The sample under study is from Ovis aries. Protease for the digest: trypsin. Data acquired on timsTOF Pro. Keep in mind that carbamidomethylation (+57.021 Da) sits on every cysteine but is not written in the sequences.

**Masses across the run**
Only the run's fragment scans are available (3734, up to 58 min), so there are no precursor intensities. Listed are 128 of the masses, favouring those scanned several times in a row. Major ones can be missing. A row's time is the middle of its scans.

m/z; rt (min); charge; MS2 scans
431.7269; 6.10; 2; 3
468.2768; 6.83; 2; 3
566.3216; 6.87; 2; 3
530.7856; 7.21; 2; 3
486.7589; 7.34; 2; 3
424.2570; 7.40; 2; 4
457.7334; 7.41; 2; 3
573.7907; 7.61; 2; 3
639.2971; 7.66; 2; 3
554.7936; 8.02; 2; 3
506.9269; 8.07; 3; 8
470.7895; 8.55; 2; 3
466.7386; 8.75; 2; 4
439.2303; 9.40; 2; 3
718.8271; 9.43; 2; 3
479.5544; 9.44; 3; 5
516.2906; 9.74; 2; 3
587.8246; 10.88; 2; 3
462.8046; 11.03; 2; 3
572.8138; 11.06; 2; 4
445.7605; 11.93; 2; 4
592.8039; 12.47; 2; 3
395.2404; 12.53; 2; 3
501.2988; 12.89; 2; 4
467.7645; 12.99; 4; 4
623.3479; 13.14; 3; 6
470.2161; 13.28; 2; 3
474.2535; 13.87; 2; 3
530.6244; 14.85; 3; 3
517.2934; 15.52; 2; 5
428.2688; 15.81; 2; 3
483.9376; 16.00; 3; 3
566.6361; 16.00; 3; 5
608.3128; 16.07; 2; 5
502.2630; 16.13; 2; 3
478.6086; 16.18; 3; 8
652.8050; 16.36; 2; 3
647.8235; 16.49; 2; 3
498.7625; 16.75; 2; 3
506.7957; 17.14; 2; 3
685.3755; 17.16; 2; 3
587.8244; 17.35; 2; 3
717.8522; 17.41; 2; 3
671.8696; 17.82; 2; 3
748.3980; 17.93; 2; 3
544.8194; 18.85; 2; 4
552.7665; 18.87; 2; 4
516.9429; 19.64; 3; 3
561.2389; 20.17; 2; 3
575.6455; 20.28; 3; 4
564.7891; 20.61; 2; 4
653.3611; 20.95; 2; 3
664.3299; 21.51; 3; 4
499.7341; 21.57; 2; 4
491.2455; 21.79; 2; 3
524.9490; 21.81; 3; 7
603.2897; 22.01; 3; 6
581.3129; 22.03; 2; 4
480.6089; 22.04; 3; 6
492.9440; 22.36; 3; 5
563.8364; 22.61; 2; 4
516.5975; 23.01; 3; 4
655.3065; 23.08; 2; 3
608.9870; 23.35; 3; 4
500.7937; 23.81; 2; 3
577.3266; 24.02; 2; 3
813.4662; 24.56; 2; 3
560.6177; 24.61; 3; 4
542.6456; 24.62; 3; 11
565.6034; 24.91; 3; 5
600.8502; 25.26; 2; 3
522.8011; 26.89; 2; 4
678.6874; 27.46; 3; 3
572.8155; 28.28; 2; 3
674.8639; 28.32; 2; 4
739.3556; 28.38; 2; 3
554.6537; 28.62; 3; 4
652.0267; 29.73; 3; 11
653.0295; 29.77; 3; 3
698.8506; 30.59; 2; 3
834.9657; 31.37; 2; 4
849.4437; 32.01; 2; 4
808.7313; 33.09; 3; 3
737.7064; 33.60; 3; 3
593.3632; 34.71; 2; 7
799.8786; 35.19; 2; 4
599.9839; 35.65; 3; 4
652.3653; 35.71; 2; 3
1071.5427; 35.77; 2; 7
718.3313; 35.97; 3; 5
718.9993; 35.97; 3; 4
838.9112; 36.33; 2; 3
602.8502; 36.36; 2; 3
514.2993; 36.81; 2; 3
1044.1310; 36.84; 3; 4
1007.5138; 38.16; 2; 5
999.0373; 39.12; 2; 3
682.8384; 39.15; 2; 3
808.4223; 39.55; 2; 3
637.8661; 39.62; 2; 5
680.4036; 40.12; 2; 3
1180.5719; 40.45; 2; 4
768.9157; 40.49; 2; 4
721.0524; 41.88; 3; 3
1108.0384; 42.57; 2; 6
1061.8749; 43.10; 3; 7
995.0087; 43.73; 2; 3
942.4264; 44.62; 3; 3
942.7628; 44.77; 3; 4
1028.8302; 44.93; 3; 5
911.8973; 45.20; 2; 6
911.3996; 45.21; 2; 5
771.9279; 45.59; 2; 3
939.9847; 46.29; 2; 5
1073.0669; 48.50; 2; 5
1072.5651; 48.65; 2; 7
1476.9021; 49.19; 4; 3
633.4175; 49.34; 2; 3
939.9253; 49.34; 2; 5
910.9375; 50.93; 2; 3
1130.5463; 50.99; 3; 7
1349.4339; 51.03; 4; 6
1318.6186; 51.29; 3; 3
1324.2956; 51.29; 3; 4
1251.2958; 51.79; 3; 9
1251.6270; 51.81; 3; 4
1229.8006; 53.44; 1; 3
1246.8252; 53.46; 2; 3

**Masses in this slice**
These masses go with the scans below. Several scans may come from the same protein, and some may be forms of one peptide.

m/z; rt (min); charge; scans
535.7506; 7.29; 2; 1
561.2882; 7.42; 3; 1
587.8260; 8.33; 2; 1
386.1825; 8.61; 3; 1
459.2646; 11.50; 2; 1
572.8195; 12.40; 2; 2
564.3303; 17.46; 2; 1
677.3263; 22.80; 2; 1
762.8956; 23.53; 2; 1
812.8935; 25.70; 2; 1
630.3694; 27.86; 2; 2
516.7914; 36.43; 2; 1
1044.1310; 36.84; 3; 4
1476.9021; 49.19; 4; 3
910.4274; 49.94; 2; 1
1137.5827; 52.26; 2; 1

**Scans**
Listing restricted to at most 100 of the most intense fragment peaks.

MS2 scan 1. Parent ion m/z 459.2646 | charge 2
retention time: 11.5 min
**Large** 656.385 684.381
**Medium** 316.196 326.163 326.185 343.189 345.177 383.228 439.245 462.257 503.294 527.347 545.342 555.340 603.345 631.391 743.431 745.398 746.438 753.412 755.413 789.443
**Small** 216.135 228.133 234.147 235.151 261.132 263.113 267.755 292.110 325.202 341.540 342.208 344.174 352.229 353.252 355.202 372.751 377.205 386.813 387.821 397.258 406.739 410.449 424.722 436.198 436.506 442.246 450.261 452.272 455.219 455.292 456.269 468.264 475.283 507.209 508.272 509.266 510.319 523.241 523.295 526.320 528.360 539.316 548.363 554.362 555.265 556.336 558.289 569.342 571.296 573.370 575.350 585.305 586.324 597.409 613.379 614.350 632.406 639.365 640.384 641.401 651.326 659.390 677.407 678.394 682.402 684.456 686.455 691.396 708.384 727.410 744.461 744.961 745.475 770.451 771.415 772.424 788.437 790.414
Marked peaks:
  234.147 y2
  462.257 y4
  575.350 y5
  343.189 b2
  456.269 b3
  555.340 b4
  684.381 b5
  771.415 b6
  216.135 y2-H2O
  345.177 y3-H2O
  326.163 b2-NH3
  439.245 b3-NH3
  753.412 b6-H2O
  377.205 b6-H2O(2+)
  527.347 a4
  656.385 a5
  450.261 prec-H2O(2+)
Interpretation: WRLVESK
Match confidence: 95%

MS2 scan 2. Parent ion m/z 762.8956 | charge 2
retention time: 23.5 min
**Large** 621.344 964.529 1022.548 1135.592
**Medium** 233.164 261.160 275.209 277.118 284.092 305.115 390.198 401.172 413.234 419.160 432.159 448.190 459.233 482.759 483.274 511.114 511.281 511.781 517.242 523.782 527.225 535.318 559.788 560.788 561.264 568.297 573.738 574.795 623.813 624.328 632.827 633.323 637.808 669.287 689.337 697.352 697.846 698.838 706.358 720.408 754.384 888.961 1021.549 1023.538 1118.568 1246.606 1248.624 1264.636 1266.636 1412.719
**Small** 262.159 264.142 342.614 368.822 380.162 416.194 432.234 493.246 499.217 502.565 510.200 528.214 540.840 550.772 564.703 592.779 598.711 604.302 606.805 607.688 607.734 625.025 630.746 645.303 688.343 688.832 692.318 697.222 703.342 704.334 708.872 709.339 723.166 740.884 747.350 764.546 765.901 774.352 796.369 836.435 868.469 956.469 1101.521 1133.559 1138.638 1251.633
Marked peaks:
  275.209 y2
  621.344 y5
  720.408 y6
  964.529 y8
  482.759 y8(2+)
  1021.549 y9
  511.281 y9(2+)
  1135.592 y10
  568.297 y10(2+)
  1264.636 y11
  632.827 y11(2+)
  706.358 y12(2+)
  261.160 b2
  390.198 b3
  561.264 b5
  604.302 y5-NH3
  1118.568 y10-NH3
  559.788 y10-NH3(2+)
  1246.606 y11-H2O
  623.813 y11-H2O(2+)
  697.352 y12-H2O(2+)
  697.846 y12-NH3(2+)
  233.164 a2
  754.384 prec-NH3(2+)
  277.118 internal-FE
  416.194 internal-NGPF
  511.781 y9(2+)+i
  633.323 y11(2+)+i
Interpretation: IFENGPFVSCVKK
Match confidence: 99%

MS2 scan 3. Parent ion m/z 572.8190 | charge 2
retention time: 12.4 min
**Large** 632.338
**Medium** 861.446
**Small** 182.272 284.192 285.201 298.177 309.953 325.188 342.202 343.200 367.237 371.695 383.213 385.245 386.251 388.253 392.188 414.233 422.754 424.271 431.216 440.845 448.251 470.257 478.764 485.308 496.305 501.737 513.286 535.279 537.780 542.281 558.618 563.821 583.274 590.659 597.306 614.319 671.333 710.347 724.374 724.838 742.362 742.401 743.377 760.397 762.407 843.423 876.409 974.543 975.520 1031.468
Marked peaks:
  448.251 y4
  535.279 y5
  632.338 y6
  760.397 y7
  861.446 y8
  974.543 y9
  284.192 b3
  385.245 b4
  614.319 y6-H2O
  743.377 y7-NH3
  371.695 y7-H2O(2+)
  843.423 y8-H2O
  478.764 y9-H2O(2+)
  367.237 b4-H2O
  563.821 prec-H2O(2+)
  325.188 internal-LTQ-H2O
  343.200 internal-LTQ
Interpretation: AVLTQPSSVSR
Match confidence: 99%

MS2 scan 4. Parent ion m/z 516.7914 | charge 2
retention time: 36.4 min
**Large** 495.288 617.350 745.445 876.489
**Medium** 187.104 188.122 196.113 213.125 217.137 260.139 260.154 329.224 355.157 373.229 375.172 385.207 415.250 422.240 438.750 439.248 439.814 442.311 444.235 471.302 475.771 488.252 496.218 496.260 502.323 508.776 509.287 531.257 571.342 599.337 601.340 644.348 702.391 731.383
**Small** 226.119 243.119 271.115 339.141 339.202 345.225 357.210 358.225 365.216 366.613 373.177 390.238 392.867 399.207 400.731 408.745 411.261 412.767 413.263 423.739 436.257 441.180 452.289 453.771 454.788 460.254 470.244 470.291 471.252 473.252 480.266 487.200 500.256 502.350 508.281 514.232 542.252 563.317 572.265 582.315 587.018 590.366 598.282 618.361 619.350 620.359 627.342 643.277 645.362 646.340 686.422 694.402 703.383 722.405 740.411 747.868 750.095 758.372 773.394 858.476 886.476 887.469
Marked peaks:
  502.323 y4
  617.350 y5
  745.445 y6
  373.229 y6(2+)
  876.489 y7
  438.750 y7(2+)
  531.257 b4
  644.348 b5
  886.476 b7
  599.337 y5-H2O
  858.476 y7-H2O
  399.207 b3-NH3
  514.232 b4-NH3
  740.411 b6-NH3
  260.139 a2
  508.281 prec-NH3(2+)
  375.172 internal-MKD
  488.252 internal-MKDI
Interpretation: (+43.01)-IMKDILEK
Match confidence: 85%
Not ruled out: something unlisted - 15%

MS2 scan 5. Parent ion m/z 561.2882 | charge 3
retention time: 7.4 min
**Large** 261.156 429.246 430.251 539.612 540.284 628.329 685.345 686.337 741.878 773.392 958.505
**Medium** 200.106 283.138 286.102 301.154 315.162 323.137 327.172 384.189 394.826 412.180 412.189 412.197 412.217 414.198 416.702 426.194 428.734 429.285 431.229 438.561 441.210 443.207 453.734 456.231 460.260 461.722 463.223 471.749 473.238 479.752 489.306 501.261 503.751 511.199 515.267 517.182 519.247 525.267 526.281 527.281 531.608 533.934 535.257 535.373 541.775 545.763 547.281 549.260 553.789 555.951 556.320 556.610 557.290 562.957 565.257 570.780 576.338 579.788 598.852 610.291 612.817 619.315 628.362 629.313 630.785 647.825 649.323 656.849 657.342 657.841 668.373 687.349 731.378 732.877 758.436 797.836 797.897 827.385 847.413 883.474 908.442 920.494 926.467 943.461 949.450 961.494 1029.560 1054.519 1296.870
Marked peaks:
  261.156 y2
  429.246 y4
  686.337 y6
  773.392 y7
  958.505 y9
  479.752 y9(2+)
  515.267 y10(2+)
  579.788 y11(2+)
  628.329 y12(2+)
  685.345 y14(2+)
  741.878 y15(2+)
  200.106 b2
  315.162 y3-NH3
  412.217 y4-NH3
  540.284 y5-NH3
  883.474 y8-H2O
  570.780 y11-H2O(2+)
  619.315 y12-H2O(2+)
  647.825 y13-H2O(2+)
  732.877 y15-H2O(2+)
  283.138 internal-PAN
  473.238 internal-KSEQ
Interpretation: AQLGGPEAGKSEQPANK
Match confidence: 99%

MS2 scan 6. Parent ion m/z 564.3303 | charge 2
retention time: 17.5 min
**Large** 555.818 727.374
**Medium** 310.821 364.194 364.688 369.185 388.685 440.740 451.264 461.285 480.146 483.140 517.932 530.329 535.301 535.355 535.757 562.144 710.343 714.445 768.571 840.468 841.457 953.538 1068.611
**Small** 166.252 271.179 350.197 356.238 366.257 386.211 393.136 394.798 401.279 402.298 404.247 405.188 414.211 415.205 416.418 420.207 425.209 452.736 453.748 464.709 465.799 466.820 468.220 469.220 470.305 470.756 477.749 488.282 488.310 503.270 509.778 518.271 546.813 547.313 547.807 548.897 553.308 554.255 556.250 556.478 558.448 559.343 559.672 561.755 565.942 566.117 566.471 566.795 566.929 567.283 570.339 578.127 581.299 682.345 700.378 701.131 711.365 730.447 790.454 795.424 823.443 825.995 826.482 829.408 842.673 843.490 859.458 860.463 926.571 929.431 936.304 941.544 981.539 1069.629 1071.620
Marked peaks:
  530.329 y4
  714.445 y6
  843.490 y7
  414.211 b3
  727.374 b6
  364.194 b6(2+)
  840.468 b7
  953.538 b8
  271.179 y2-NH3
  826.482 y7-NH3
  468.220 b4-NH3
  581.299 b5-NH3
  710.343 b6-NH3
  823.443 b7-NH3
  386.211 a3
  555.818 prec-NH3(2+)
Interpretation: RQEALELIR
Match confidence: 99%

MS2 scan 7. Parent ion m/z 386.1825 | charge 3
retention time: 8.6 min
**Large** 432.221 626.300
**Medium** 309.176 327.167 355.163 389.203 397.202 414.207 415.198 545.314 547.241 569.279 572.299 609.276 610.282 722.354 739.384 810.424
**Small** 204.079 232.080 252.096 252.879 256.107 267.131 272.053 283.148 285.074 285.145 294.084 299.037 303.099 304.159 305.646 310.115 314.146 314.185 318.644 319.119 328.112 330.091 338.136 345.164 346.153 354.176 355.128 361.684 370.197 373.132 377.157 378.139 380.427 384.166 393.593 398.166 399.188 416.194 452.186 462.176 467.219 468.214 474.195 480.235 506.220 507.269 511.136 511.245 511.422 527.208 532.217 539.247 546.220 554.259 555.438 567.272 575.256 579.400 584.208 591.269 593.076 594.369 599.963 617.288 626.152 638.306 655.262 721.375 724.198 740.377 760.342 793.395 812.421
Marked peaks:
  304.159 y2
  432.221 y3
  569.279 y4
  285.145 y4(2+)
  626.300 y5
  739.384 y6
  370.197 y6(2+)
  810.424 y7
  414.207 y3-H2O
  415.198 y3-NH3
  609.276 y5-NH3
  721.375 y6-H2O
  722.354 y6-NH3
  361.684 y6-NH3(2+)
  793.395 y7-NH3
  397.202 y7-NH3(2+)
  319.119 a2
  452.186 internal-GHQE
Interpretation: WCAIGHQER
Match confidence: 99%

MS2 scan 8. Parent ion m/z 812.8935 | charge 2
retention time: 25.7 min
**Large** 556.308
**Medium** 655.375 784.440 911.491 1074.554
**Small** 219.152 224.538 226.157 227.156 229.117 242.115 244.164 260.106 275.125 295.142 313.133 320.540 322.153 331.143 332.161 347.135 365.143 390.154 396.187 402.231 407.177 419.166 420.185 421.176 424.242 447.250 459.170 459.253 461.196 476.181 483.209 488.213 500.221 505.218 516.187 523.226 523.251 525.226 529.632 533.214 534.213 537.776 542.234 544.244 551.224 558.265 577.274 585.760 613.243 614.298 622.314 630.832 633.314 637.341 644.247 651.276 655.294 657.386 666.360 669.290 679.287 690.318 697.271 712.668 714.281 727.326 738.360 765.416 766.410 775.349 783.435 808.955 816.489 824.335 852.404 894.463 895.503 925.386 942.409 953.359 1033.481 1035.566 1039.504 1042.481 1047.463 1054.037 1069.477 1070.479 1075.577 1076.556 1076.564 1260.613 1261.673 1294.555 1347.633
Marked peaks:
  244.164 y2
  402.231 y4
  459.253 y5
  556.308 y6
  655.375 y7
  783.435 y8
  911.491 y9
  1074.554 y10
  537.776 y10(2+)
  1260.613 y11
  630.832 y11(2+)
  365.143 b4
  551.224 b5
  714.281 b6
  1069.477 b9
  765.416 y8-H2O
  766.410 y8-NH3
  894.463 y9-NH3
  447.250 y9-H2O(2+)
  622.314 y11-NH3(2+)
  260.106 b3-H2O
  347.135 b4-H2O
  533.214 b5-H2O
  824.335 b7-H2O
  523.226 a5
  242.115 internal-PGS
  420.185 internal-YQQ
Interpretation: GYGSWYQQVPGSAPK
Match confidence: 99%

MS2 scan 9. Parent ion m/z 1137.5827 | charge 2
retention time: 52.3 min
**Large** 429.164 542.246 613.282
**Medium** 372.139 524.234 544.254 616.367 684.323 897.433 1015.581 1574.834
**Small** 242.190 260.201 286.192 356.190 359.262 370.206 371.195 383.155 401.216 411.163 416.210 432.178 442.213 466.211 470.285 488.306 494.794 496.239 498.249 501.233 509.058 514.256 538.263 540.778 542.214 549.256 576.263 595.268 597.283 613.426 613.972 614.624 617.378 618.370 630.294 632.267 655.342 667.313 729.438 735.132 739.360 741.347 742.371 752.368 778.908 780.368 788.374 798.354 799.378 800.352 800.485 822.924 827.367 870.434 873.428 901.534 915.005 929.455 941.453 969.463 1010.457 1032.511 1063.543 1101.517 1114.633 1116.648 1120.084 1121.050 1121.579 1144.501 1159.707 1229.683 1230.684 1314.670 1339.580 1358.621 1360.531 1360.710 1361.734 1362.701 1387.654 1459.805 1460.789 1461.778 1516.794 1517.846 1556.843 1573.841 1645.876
Marked peaks: no assignments
Interpretation: none found

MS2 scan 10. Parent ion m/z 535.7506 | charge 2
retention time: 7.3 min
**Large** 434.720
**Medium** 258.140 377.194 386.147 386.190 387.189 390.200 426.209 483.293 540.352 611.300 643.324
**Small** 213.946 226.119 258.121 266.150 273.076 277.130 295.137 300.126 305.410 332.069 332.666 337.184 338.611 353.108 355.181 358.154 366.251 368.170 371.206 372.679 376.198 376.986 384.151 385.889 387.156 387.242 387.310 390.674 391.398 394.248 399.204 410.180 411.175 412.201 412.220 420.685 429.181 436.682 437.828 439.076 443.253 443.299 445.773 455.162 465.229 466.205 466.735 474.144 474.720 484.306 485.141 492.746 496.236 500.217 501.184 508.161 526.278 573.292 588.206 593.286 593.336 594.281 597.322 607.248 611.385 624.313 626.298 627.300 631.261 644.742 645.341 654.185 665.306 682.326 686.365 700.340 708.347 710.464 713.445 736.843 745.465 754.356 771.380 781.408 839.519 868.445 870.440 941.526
Marked peaks:
  258.140 y3
  483.293 y5
  643.324 y6
  771.380 y7
  386.190 y7(2+)
  868.445 y8
  434.720 y8(2+)
  588.206 b5
  626.298 y6-NH3
  754.356 y7-NH3
  426.209 y8-NH3(2+)
  386.147 internal-PQC
  611.300 internal-PQCPK
  708.347 internal-PQCPKP
Interpretation: SDPQCPKPAA
Match confidence: 98%

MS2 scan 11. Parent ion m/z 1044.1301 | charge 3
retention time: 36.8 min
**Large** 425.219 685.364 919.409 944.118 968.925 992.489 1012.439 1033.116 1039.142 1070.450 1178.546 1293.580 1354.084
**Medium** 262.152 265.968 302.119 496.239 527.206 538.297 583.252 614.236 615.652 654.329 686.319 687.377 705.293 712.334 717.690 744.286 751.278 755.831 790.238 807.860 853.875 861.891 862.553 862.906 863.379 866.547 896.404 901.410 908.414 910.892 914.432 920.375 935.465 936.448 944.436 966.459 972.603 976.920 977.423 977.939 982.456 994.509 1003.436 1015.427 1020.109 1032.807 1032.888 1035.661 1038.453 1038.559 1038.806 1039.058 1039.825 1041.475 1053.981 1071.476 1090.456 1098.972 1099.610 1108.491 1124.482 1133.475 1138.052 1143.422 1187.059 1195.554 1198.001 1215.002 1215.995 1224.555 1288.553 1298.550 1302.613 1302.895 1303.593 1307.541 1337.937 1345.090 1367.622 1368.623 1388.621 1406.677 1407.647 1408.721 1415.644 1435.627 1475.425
Marked peaks: no assignments
Interpretation: unidentified

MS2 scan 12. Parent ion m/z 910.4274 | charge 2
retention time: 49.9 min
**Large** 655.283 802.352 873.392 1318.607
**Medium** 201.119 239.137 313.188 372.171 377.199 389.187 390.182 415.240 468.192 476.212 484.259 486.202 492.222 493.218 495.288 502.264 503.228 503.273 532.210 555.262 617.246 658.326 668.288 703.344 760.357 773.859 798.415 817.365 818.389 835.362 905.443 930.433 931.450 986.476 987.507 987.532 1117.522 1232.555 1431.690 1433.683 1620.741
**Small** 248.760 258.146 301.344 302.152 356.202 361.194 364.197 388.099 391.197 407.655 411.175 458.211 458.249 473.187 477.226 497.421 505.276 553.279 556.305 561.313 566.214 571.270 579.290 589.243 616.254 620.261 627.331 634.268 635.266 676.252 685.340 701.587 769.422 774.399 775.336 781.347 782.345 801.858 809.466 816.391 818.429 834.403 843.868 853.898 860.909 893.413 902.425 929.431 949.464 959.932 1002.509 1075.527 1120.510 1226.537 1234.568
Marked peaks:
  377.199 y3
  492.222 y4
  655.283 y5
  802.352 y6
  873.392 y7
  986.476 y8
  1117.522 y9
  1318.607 y11
  1431.690 y12
  258.146 b3
  389.187 b4
  502.264 b5
  703.344 b7
  801.858 y14-NH3(2+)
  484.259 b5-H2O
  685.340 b7-H2O
  816.391 b8-H2O
  817.365 b8-NH3
  930.433 b9-NH3
  302.152 internal-GML
Interpretation: TVGMLSNMIAFYDMAR
Match confidence: 99%

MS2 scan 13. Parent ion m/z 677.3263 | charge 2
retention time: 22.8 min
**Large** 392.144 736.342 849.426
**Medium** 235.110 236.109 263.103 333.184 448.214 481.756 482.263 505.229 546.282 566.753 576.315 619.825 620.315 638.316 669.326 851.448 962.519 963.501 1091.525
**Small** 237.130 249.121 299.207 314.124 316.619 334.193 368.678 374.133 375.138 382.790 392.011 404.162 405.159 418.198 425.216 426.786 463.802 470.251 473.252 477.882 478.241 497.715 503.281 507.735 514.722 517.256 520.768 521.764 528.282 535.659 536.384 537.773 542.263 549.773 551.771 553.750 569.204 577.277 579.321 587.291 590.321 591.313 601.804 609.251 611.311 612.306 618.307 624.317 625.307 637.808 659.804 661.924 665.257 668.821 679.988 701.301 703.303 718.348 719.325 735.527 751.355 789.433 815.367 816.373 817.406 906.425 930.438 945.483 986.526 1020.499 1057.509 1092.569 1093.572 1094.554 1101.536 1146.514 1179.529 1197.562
Marked peaks:
  333.184 y3
  448.214 y4
  576.315 y5
  736.342 y6
  368.678 y6(2+)
  849.426 y7
  425.216 y7(2+)
  962.519 y8
  481.756 y8(2+)
  546.282 y9(2+)
  619.825 y10(2+)
  263.103 b2
  392.144 b3
  505.229 b4
  618.307 b5
  906.425 b7
  1179.529 b10
  719.325 y6-NH3
  945.483 y8-NH3
  473.252 y8-NH3(2+)
  537.773 y9-NH3(2+)
  611.311 y10-NH3(2+)
  374.133 b3-H2O
  235.110 a2
  590.321 a5
  668.821 prec-NH3(2+)
  404.162 internal-CKD
  669.326 prec-NH3(2+)+i
Interpretation: DFELLCKDGTR
Match confidence: 99%

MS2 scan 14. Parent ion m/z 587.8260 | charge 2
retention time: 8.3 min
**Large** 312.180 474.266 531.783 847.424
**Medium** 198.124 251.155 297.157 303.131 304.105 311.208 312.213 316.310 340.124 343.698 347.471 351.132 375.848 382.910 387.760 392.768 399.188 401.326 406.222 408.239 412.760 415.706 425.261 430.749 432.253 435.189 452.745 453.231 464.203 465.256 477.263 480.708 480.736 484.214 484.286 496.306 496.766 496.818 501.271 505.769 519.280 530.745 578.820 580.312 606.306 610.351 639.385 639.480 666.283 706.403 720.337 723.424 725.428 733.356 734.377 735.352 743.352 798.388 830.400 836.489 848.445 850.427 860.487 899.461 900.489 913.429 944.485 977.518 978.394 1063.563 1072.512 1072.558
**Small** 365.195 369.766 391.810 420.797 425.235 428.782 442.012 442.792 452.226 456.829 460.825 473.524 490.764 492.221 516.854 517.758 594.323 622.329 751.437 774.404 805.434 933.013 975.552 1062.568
Marked peaks:
  312.180 y2
  425.261 y3
  496.306 y4
  610.351 y5
  723.424 y6
  860.487 y7
  430.749 y7(2+)
  474.266 y8(2+)
  452.226 b4
  408.239 y3-NH3
  706.403 y6-NH3
  465.256 y8-H2O(2+)
  297.157 b3-H2O
  733.356 b7-NH3
  578.820 prec-H2O(2+)
  365.195 internal-HIN
Interpretation: LNSHINALHR
Match confidence: 99%

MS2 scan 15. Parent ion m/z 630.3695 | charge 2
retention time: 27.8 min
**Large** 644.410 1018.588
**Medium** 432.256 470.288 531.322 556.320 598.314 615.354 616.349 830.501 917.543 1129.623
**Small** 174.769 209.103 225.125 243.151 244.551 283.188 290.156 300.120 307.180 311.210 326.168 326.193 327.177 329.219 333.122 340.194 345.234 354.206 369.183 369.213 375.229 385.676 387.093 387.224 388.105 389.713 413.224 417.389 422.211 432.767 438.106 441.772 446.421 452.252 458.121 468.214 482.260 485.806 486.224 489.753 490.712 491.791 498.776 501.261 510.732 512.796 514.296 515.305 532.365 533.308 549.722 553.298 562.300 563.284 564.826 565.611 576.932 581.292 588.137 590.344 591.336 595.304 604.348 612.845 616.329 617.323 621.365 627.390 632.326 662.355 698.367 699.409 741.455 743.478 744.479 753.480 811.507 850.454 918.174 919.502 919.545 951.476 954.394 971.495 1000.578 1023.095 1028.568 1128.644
Marked peaks:
  432.256 y4
  531.322 y5
  644.410 y6
  743.478 y7
  830.501 y8
  917.543 y9
  1018.588 y10
  616.329 b6
  514.296 y5-NH3
  627.390 y6-NH3
  1000.578 y10-H2O
  1128.644 y11-H2O
  1129.623 y11-NH3
  564.826 y11-H2O(2+)
  225.125 b2-NH3
  326.168 b3-NH3
  598.314 b6-H2O
  621.365 prec-H2O(2+)
  387.224 internal-SSVL
Interpretation: LQTSSVLVSGLR
Match confidence: 99%

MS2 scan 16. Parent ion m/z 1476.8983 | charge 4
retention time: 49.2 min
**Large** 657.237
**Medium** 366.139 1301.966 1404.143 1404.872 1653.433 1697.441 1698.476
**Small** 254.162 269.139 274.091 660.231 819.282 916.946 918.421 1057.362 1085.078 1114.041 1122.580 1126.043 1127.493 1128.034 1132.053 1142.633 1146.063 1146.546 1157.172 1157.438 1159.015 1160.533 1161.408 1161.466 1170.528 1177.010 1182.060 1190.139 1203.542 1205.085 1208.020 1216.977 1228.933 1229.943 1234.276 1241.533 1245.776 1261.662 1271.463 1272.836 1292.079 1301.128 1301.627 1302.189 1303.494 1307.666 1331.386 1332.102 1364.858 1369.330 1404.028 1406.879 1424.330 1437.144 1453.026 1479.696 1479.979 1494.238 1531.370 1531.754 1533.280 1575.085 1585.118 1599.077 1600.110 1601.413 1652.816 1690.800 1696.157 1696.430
Marked peaks: no assignments
Interpretation: unknown

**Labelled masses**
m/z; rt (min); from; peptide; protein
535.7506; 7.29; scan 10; SDPQCPKPAA; Complement C3 (A0A836AC75)
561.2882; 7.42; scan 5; AQLGGPEAGKSEQPANK; Heat shock protein beta-1 (A0A6P7DEW2)
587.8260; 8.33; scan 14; LNSHINALHR; G6PD
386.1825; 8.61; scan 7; WCAIGHQER; Signal recognition particle receptor subunit beta (A0A836AQP3)
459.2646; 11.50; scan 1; WRLVESK; FABP5
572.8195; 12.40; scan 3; AVLTQPSSVSR; a variant or close relative of Uncharacterized protein (A0AC11CP74)
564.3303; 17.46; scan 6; RQEALELIR; Complement C3 (A0A836AC75)
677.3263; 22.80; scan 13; DFELLCKDGTR; Signal recognition particle receptor subunit beta (A0A836AQP3)
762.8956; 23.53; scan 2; IFENGPFVSCVKK; Signal recognition particle receptor subunit beta (A0A836AQP3)
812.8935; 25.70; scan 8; GYGSWYQQVPGSAPK; Uncharacterized protein (A0AC11CP74)
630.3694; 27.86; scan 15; LQTSSVLVSGLR; UBA1
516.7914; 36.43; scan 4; (+43.01)-IMKDILEK; HSP90AA1
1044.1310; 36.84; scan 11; unlabelled; -
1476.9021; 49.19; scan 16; unlabelled; -
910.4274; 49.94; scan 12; TVGMLSNMIAFYDMAR; V-type proton ATPase catalytic subunit A (A0A6P7EWC9)
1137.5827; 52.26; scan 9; unlabelled; -

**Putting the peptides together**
- Scans 2, 7 and 13: 3 peptides of Signal recognition particle receptor subunit beta (JEQ12_001804, A0A836AQP3). These scans cover residues 726-738, 1044-1052 and 1262-1272 of its 1662 residues.
- Scans 3 and 8: 2 peptides of Uncharacterized protein (A0AC11CP74) or of its close relatives.
- Scans 6 and 10: 2 peptides of Complement C3 (JEQ12_016412, A0A836AC75). These scans cover residues 631-640 and 1016-1024 of its 1769 residues.